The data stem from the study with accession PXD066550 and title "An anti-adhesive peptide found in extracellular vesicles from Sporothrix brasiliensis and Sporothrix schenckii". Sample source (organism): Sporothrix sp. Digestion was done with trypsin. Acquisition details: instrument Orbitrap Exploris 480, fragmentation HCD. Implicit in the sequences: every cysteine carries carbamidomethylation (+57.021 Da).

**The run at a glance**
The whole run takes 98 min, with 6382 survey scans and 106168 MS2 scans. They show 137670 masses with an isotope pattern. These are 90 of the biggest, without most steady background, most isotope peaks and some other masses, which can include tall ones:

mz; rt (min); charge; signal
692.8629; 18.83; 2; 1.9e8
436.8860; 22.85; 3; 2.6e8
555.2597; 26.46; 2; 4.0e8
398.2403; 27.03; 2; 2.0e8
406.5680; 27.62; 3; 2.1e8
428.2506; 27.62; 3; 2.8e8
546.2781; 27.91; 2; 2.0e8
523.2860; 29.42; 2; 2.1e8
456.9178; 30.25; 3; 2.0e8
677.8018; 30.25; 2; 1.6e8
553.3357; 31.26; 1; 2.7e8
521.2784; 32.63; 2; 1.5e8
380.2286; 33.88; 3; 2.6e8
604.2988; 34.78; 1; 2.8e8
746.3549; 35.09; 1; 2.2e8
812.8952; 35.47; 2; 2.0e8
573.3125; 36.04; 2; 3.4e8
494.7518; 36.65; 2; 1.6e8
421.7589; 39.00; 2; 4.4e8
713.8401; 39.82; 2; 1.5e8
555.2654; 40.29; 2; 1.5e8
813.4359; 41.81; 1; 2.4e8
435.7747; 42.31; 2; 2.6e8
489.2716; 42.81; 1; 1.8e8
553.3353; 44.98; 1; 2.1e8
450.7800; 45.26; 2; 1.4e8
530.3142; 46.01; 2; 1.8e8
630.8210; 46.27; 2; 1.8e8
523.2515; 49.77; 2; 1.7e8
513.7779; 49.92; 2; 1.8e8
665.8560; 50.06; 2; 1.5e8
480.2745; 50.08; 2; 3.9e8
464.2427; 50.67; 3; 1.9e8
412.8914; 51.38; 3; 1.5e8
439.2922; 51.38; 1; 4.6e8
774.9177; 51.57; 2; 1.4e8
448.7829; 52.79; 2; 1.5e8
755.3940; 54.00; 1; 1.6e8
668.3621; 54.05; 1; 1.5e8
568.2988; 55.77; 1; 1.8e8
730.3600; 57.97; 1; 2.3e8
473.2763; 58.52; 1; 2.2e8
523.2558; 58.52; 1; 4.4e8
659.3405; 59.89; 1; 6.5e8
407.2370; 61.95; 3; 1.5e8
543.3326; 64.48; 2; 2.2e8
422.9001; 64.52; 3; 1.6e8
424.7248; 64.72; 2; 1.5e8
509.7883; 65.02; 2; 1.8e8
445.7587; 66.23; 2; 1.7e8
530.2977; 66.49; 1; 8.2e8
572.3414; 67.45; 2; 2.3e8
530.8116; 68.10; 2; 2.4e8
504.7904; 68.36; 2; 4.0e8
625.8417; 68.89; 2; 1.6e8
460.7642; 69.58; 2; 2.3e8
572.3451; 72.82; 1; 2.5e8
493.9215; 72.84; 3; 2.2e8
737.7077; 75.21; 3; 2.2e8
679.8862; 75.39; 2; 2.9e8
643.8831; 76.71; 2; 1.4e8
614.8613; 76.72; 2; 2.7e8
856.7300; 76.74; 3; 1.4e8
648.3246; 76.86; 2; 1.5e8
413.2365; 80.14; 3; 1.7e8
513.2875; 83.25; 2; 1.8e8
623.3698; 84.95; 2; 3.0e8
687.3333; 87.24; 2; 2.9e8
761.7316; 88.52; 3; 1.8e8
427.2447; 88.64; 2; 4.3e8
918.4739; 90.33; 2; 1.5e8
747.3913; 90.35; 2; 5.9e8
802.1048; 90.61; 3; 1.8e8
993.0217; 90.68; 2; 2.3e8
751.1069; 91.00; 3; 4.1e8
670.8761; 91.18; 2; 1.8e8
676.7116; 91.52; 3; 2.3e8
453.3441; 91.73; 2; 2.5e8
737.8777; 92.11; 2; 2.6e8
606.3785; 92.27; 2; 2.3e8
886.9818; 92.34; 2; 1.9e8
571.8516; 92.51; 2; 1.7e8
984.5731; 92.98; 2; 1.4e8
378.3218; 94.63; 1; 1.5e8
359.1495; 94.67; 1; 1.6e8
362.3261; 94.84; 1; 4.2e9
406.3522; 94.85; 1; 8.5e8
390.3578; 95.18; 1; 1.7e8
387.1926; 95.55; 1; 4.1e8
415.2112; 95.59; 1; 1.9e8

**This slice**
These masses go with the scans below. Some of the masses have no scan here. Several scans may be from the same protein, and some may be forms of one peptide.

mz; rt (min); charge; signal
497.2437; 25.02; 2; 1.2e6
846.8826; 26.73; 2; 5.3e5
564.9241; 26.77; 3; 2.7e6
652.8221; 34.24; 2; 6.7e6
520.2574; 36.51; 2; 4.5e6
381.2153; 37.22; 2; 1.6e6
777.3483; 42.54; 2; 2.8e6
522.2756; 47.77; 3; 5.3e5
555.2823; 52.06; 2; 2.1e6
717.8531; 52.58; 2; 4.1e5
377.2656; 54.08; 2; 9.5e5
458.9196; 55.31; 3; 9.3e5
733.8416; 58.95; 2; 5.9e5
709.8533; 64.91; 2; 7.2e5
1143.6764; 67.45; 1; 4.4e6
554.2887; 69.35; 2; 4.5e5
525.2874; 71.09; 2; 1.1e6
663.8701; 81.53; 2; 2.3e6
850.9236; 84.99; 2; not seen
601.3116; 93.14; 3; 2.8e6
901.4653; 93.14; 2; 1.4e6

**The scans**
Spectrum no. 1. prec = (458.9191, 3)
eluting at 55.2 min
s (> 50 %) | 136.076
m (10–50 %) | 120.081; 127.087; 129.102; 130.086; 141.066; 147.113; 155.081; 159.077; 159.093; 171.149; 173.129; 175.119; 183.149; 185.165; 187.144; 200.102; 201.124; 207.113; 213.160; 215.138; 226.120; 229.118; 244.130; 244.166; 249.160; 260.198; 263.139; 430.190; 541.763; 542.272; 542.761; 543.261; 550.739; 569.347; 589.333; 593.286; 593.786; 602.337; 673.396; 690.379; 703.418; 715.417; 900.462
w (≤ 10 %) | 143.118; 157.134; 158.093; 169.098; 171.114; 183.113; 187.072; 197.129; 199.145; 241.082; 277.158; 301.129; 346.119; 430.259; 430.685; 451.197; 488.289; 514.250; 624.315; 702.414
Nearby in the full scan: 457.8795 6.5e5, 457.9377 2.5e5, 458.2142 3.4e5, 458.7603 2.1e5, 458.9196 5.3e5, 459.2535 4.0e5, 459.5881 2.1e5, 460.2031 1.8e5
Peak annotations:
129.102: y1-H2O+
130.086: y1-NH3+
136.076: immonium Y
147.113: y1+
244.130: y4++
249.160: a2+
277.158: b2+
624.315: y5+
900.462: y7+
Peptide call: YLVVLYHQPDK, probability 98%

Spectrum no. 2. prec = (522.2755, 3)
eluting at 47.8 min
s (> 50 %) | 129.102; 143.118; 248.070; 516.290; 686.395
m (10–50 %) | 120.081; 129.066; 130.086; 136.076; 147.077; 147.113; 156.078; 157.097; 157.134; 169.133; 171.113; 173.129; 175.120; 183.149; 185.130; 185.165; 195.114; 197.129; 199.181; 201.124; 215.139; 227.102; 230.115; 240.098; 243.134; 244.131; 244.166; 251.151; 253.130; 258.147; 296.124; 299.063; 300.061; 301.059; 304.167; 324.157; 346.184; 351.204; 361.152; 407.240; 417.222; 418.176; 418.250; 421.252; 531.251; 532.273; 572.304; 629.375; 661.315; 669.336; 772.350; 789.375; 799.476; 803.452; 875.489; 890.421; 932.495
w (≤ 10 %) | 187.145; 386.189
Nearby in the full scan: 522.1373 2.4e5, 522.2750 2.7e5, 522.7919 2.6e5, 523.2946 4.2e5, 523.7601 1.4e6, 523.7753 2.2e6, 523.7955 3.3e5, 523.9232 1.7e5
Peak annotations:
157.134: a2+
175.120: y1+
185.130: b2+
304.167: y2+
532.273: y4+
669.336: y5+
Peptide call: IAQQVQDLHLDER, probability 90%

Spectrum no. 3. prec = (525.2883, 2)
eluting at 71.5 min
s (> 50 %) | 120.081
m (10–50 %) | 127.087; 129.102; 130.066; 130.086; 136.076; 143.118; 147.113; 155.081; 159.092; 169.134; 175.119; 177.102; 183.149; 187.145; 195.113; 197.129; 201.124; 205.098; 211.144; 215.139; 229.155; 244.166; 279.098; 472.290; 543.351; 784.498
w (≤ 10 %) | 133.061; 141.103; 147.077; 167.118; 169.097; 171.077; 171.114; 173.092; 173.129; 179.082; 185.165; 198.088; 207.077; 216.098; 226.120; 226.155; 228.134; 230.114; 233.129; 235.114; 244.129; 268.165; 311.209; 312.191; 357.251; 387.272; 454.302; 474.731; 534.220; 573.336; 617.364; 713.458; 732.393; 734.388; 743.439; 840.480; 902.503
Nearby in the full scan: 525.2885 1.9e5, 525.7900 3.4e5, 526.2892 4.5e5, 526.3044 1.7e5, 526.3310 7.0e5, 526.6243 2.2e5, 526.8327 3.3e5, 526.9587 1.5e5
Peak annotations:
120.081: immonium F
129.102: y1-H2O+
130.086: y1-NH3+
136.076: immonium Y
147.113: y1+
177.102: a2+
205.098: b2+
226.155: y2-H2O+
244.166: y2+
357.251: y3+
454.302: y4+
617.364: y5+
732.393: y6+
902.503: y8+
Peptide call: FGIDYPLPK, probability 99%

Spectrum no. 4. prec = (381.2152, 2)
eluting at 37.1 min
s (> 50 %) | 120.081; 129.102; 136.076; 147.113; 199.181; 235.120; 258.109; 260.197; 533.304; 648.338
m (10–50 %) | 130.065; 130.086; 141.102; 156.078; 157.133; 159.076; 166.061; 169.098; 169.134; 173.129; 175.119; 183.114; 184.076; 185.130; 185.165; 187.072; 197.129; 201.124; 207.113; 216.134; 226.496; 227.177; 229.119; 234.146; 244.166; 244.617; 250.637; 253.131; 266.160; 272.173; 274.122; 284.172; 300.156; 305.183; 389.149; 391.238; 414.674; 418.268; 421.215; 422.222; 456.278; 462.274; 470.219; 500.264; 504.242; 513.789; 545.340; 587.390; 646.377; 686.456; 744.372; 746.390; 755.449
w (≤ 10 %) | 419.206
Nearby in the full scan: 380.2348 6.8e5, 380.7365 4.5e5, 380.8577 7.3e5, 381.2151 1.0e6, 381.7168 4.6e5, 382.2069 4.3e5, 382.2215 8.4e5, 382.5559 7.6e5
Peak annotations:
129.102: y1-H2O+
130.086: y1-NH3+
147.113: y1+
201.124: a2+
229.119: b2+
258.109: internal DAA
260.197: y2+
274.122: internal AAM
300.156: b3+
389.149: internal DAAM
391.238: y3+
462.274: y4+
648.338: y6+
Peptide call: IDAAMLK, probability 95%

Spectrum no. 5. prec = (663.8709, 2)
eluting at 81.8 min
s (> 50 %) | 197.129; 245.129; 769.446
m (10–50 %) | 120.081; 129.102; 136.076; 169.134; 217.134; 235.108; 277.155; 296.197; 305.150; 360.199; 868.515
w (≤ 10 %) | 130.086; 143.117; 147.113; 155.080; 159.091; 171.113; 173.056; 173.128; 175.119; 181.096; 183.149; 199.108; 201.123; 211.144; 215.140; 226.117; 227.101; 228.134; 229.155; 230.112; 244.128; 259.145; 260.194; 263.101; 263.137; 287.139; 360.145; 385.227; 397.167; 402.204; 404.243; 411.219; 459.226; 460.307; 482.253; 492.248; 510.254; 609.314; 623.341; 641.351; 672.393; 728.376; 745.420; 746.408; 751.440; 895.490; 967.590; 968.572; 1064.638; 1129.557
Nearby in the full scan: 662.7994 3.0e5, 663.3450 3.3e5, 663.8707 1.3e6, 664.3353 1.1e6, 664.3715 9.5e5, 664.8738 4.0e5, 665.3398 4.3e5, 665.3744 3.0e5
Peak annotations:
120.081: immonium F
129.102: y1-H2O+
130.086: y1-NH3+
147.113: y1+
235.108: a2+
260.194: y2+
263.101: b2+
296.197: internal PVV
385.227: y7++
459.226: b4+
460.307: y4+
510.254: internal PPDSI
623.341: internal PPDSII
672.393: y6+
751.440: y7-H2O+
769.446: y7+
868.515: y8+
967.590: y9+
1064.638: y10+
Peptide call: DFPVVPPDSIIK, probability 99%

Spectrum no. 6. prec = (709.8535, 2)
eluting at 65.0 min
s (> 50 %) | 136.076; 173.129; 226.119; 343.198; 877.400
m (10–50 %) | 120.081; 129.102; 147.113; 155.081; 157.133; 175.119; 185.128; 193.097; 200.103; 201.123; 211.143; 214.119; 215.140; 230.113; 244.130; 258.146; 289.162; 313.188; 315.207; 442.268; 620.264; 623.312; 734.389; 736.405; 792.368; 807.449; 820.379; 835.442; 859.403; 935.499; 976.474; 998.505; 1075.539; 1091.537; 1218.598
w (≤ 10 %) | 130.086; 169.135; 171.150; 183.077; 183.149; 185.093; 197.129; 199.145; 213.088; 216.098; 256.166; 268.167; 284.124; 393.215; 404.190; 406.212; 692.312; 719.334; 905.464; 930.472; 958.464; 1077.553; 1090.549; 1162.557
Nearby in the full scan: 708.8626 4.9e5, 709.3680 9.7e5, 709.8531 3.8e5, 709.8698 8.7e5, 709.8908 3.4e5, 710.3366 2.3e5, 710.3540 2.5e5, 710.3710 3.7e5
Peak annotations:
129.102: y1-H2O+
130.086: y1-NH3+
136.076: immonium Y
147.113: y1+
173.129: a2+
201.123: b2+
258.146: b3+
406.212: y3+
734.389: y6+
835.442: y7+
998.505: y8+
1218.598: y10+
Peptide call: SLGYYTSQIMQK, probability 99%

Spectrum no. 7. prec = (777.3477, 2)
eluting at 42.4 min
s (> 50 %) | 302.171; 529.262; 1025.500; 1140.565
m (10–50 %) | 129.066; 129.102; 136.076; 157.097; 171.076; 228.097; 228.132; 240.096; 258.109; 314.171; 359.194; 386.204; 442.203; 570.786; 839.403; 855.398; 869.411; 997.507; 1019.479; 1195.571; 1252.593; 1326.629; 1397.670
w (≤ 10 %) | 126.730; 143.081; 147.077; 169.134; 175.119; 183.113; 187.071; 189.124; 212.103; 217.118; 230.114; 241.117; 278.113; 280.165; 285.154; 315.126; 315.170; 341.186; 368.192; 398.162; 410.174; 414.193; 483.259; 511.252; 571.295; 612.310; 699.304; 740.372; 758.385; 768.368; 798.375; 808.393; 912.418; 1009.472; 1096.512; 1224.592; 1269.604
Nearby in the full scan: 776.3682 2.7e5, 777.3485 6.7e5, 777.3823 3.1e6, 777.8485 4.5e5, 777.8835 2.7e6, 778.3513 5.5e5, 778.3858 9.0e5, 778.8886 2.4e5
Peak annotations:
129.102: y1-H2O+
136.076: immonium Y
230.114: a2+
240.096: b2-H2O+
258.109: b2+
529.262: y5-H2O+
808.393: y7+
1019.479: y9+
Peptide call: EQYNPNFNDEGVK, probability 90%

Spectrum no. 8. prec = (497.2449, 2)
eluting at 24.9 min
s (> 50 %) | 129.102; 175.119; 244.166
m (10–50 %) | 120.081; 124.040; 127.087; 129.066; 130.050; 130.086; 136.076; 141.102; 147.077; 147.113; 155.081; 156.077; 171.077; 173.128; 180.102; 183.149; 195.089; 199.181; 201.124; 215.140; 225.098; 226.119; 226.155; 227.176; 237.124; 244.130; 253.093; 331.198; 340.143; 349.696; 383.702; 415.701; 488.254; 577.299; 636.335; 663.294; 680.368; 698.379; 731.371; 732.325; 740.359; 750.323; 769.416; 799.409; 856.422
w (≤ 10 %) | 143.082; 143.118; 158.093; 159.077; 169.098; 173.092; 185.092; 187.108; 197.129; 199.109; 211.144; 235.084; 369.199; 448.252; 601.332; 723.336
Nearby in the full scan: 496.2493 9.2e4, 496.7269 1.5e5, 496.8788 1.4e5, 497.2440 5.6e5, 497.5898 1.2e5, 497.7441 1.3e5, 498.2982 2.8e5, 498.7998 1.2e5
Peak annotations:
120.081: immonium F
129.102: y1-H2O+
130.086: y1-NH3+
136.076: immonium Y
147.113: y1+
195.089: b2+
226.155: y2-H2O+
244.166: y2+
331.198: y3+
340.143: b3-H2O+
636.335: y6+
663.294: b6+
750.323: b7+
799.409: y7+
856.422: y8+
Peptide call: HGYGTFSPK, probability 99%

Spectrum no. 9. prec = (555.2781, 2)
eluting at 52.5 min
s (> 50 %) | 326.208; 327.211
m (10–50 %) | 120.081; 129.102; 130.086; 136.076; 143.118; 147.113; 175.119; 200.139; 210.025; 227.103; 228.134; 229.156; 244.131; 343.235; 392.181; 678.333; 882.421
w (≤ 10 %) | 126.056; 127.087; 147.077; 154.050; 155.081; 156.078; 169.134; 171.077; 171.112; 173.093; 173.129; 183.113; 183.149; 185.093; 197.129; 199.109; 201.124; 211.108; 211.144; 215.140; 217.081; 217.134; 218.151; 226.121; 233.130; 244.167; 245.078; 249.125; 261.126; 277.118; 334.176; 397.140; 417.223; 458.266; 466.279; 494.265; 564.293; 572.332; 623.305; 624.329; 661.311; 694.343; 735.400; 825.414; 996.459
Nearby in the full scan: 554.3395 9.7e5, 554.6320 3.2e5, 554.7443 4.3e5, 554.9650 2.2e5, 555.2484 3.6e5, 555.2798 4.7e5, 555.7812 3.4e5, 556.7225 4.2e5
Peak annotations:
120.081: immonium F
175.119: y1+
200.139: a2+
211.108: b2-NH3+
228.134: b2+
417.223: y3+
564.293: y4+
661.311: y5-NH3+
678.333: y5+
825.414: y6+
882.421: y7+
996.459: y8+
Peptide call: LNGFNFQNR, probability 99%

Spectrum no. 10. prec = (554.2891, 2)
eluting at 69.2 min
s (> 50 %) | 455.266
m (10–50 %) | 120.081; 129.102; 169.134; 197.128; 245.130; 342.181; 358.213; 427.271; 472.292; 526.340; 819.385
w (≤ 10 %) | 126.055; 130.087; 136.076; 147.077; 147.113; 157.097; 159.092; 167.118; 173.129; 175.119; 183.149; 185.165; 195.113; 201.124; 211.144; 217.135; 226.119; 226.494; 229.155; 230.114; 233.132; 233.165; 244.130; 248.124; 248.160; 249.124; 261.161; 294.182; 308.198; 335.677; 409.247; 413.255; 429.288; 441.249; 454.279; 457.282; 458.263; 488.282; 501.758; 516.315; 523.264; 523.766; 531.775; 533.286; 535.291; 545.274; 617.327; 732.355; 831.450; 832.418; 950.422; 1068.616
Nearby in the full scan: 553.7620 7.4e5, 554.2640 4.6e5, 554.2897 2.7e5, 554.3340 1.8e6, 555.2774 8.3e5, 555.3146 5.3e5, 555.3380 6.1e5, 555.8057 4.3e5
Peak annotations:
120.081: immonium F
175.119: y1+
249.124: a2+
308.198: y5++
516.315: y4+
545.274: parent-H2O++
831.450: y7+
Peptide call: EFTDVDILR, probability 70%

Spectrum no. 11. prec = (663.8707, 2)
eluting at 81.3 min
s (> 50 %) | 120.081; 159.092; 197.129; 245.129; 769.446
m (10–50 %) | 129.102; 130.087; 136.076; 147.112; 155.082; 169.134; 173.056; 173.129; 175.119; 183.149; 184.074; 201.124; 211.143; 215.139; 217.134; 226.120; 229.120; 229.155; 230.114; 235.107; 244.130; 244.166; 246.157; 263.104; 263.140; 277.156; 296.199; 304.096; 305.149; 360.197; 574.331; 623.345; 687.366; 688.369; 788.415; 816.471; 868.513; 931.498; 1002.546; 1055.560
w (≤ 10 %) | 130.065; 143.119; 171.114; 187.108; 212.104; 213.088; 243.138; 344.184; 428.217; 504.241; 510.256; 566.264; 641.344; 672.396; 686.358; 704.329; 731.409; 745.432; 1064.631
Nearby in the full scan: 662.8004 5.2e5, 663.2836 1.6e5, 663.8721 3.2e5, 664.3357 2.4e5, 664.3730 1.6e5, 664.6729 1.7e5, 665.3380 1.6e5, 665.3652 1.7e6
Same precursor as scan 5. Shared peaks include that scan's b2+, y1+, y6+, y7+, y8+ and y10+.
Peak annotations:
120.081: immonium F
129.102: y1-H2O+
130.087: y1-NH3+
147.112: y1+
235.107: a2+
263.104: b2+
296.199: internal PVV
510.256: internal PPDSI
623.345: internal PPDSII
672.396: y6+
769.446: y7+
868.513: y8+
1064.631: y10+
Peptide call: DFPVVPPDSIIK, probability 90%

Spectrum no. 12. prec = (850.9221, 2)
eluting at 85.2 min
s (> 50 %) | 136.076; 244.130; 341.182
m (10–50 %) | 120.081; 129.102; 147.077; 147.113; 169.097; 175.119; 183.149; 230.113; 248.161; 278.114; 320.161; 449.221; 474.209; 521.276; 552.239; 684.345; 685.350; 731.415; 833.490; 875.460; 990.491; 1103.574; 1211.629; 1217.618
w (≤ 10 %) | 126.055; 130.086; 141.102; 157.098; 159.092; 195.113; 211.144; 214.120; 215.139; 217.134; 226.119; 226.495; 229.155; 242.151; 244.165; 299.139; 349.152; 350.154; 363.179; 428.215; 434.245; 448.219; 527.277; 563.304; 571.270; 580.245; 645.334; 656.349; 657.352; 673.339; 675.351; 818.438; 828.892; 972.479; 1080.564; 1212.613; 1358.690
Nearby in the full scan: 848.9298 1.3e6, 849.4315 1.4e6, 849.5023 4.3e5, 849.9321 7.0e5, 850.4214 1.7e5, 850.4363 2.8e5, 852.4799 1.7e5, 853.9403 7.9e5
Peak annotations:
129.102: a2+
130.086: y1-NH3+
136.076: immonium Y
147.113: y1+
157.098: b2+
159.092: immonium W
248.161: y2+
320.161: b3+
434.245: y3+
521.276: y4+
580.245: b5-NH3+
731.415: y6+
818.438: y7+
875.460: y8+
972.479: y9-H2O+
990.491: y9+
1103.574: y10+
1217.618: y11+
Peptide call: VGYYNLDGSPLSWTK at M+1, probability 90%

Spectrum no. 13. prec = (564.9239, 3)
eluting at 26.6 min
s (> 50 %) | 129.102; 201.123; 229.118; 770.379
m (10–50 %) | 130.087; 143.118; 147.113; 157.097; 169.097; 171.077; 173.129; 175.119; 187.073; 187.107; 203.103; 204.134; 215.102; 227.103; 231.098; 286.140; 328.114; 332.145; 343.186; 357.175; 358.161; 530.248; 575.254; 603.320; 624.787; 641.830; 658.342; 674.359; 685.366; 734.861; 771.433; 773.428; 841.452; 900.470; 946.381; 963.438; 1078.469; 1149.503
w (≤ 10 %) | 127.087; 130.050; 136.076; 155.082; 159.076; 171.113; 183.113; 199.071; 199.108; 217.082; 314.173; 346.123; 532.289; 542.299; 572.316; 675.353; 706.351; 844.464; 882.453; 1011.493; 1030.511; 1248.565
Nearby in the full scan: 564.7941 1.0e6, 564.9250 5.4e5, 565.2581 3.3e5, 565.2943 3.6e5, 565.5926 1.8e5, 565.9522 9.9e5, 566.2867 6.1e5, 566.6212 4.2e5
Peak annotations:
129.102: y1-H2O+
130.087: y1-NH3+
147.113: y1+
187.107: y2-NH3+
204.134: y2+
314.173: b3+
575.254: y10++
963.438: y8+
1078.469: y9+
1149.503: y10+
Peptide call: AEIETADEEERTDGK, probability 90%

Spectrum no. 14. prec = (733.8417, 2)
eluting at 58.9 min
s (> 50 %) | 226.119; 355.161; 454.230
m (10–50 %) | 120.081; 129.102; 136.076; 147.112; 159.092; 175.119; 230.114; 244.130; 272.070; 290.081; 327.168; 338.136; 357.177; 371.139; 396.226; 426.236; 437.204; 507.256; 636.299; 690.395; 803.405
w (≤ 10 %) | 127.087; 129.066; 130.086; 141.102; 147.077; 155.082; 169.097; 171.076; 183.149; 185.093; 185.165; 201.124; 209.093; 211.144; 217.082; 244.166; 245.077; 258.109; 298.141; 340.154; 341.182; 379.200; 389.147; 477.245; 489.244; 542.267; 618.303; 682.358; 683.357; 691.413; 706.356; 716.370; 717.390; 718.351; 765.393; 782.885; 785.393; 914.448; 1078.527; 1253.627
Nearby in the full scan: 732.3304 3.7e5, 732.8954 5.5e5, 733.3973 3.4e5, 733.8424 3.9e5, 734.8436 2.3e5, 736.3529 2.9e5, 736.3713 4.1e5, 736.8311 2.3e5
Peak annotations:
120.081: immonium F
129.102: y1-H2O+
130.086: y1-NH3+
147.112: y1+
159.092: immonium W
230.114: internal GTA
272.070: b2-H2O+
290.081: b2+
327.168: internal PGTA
371.139: b3-H2O+
389.147: b3+
477.245: y4+
706.356: y7+
785.393: y8-H2O+
803.405: y8+
1078.527: y10+
Peptide call: ECVFQPGTAGWSK, probability 99%

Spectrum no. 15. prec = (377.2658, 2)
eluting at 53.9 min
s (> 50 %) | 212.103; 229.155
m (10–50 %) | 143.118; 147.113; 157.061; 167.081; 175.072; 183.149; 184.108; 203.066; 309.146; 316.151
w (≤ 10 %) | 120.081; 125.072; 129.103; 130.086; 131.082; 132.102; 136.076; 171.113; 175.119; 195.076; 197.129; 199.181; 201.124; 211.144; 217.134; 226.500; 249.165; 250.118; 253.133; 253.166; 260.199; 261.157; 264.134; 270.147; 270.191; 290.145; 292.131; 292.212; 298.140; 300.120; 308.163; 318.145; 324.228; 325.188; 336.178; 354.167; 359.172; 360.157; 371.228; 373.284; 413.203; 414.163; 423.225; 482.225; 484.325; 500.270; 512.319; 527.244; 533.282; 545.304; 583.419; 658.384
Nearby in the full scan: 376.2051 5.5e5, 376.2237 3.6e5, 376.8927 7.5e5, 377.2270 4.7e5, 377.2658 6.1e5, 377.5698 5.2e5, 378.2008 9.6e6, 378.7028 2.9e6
Peak annotations:
129.103: y1-H2O+
130.086: y1-NH3+
143.118: a2+
147.113: y1+
171.113: b2+
260.199: y2+
292.212: y5++
373.284: y3+
583.419: y5+
Peptide call: AVPLLIK, probability 10%; else AVPLLLK, probability 10%
The sequence fits with Ile and with Leu.

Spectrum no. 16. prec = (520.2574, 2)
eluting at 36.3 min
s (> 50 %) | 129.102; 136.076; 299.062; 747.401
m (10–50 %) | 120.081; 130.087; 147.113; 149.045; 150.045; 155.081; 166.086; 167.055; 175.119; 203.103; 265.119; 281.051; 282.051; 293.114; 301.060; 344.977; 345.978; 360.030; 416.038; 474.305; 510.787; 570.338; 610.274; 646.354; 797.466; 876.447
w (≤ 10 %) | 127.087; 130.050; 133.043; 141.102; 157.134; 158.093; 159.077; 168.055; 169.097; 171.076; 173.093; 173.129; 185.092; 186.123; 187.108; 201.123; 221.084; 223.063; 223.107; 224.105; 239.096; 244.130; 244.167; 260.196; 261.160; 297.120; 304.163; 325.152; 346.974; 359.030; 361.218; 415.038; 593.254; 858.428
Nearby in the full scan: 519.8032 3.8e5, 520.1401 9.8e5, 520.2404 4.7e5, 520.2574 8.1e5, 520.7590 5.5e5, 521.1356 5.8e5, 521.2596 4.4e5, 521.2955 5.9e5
Peak annotations:
136.076: immonium Y
158.093: y1-NH3+
175.119: y1+
265.119: a2+
293.114: b2+
361.218: y3+
474.305: y4+
646.354: y6+
747.401: y7+
858.428: y8-H2O+
876.447: y8+
Peptide call: YETGDLSVR, probability 99%

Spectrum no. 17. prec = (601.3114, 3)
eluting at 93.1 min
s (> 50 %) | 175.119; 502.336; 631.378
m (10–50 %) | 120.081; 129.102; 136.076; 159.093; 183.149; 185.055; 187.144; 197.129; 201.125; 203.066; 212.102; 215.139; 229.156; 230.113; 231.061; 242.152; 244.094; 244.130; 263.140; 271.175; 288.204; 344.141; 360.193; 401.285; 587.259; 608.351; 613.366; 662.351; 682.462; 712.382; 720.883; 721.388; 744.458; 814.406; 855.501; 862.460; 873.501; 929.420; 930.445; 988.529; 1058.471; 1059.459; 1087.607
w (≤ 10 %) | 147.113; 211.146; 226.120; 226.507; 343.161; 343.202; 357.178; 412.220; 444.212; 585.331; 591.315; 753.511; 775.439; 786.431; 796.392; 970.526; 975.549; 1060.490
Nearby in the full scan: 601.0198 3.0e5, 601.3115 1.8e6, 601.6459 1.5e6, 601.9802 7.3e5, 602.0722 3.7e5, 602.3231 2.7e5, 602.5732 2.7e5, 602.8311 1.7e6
Peak annotations:
175.119: y1+
187.144: internal TI-CO
197.129: internal TI-H2O
203.066: a2+
215.139: internal TI
231.061: b2+
242.152: internal LQ
244.094: internal QD
244.130: internal DK
271.175: y2-NH3+
288.204: y2+
344.141: b3+
357.178: internal DLQ
401.285: y3+
502.336: y4+
608.351: y10++
613.366: y5-H2O+
631.378: y5+
720.883: y12-H2O++
721.388: y12-NH3++
744.458: y6+
786.431: y13++
796.392: b7-H2O+
814.406: b7+
855.501: y7-H2O+
873.501: y7+
929.420: b8+
970.526: y8-H2O+
988.529: y8+
1058.471: b9+
1087.607: y9+
Peptide call: DDLQDKVDELETILR, probability 99%

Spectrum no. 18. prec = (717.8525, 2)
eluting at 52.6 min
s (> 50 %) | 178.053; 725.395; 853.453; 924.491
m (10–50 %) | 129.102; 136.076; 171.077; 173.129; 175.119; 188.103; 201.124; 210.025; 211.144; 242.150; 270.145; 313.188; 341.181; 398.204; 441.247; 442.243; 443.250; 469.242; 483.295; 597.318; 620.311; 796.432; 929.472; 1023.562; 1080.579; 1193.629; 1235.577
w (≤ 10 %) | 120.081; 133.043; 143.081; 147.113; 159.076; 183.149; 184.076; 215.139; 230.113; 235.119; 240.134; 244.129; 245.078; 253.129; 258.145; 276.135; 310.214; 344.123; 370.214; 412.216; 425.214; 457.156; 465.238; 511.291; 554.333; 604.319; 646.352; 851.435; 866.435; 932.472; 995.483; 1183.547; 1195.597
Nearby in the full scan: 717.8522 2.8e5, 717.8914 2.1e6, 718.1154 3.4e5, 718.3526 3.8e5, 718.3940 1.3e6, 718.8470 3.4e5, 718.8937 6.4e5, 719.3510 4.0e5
Against scan 6, this peptide measures about 16.00 Da heavier. Recurring here: that scan's b2+, b3+ and y1+. Shifted by that mass: scan 6's y7+ to 851.435.
Peak annotations:
129.102: y1-H2O+
136.076: immonium Y
147.113: y1+
173.129: a2+
201.124: b2+
240.134: b3-H2O+
258.145: b3+
851.435: y7+
995.483: b9-H2O+
Peptide call: SLGYYTSQIM[Oxidation]QK, probability 90%

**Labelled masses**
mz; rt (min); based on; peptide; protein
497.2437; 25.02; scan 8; HGYGTFSPK; MNN11
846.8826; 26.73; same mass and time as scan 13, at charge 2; AEIETADEEERTDGK; Glucosidase 2 subunit beta (A0ABP0CNM5)
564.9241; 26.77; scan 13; AEIETADEEERTDGK; Glucosidase 2 subunit beta (A0ABP0CNM5)
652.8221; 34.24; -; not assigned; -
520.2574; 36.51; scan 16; YETGDLSVR; MNN11
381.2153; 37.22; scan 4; IDAAMLK; MNN11
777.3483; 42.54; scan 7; EQYNPNFNDEGVK; Glucosidase 2 subunit beta (A0ABP0CNM5)
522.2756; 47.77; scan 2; IAQQVQDLHLDER; UDENN domain-containing protein (A0ABP0B8D0)
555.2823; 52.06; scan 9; LNGFNFQNR; RRM domain-containing protein (A0ABP0BRD9)
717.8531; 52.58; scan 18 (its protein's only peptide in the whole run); SLGYYTSQIM[Oxidation]QK; SAS10 (rests on one peptide)
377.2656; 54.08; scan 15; AVPLLIK (only a guess); Aminopeptidase (A0ABP0CMV5), if the peptide is right
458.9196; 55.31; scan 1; YLVVLYHQPDK; RRM domain-containing protein (A0ABP0BRD9)
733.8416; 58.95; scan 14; ECVFQPGTAGWSK; URA7
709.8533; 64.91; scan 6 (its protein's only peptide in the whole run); SLGYYTSQIMQK; SAS10 (rests on one peptide)
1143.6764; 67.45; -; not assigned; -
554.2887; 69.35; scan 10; EFTDVDILR (uncertain); UDENN domain-containing protein (A0ABP0B8D0), if the peptide is right
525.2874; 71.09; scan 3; FGIDYPLPK; Aminopeptidase (A0ABP0CMV5)
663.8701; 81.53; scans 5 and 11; DFPVVPPDSIIK; MNN11
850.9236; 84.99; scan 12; VGYYNLDGSPLSWTK at M+1; -
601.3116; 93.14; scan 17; DDLQDKVDELETILR; Glucosidase 2 subunit beta (A0ABP0CNM5)
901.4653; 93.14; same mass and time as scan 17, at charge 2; DDLQDKVDELETILR; Glucosidase 2 subunit beta (A0ABP0CNM5)

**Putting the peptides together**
- Scans 1 and 9: 2 peptides of RRM domain-containing protein (SEUCBS140593_004800, A0ABP0BRD9, Sporothrix eucalyptigena). These scans cover residues 63-82 of its 107 residues.
- Scans 4, 5, 8, 11 and 16: 4 peptides of Alpha-1,6-mannosyltransferase mnn11 (MNN11, A0ABP0BP71, Sporothrix eucalyptigena). These scans cover residues 145-153, 211-229 and 322-330 of its 361 residues.
- Scans 7, 13 and 17: 3 peptides of Glucosidase 2 subunit beta (SEUCBS140593_008442, A0ABP0CNM5, Sporothrix eucalyptigena). These scans cover residues 261-275, 279-291 and 473-487 of its 560 residues.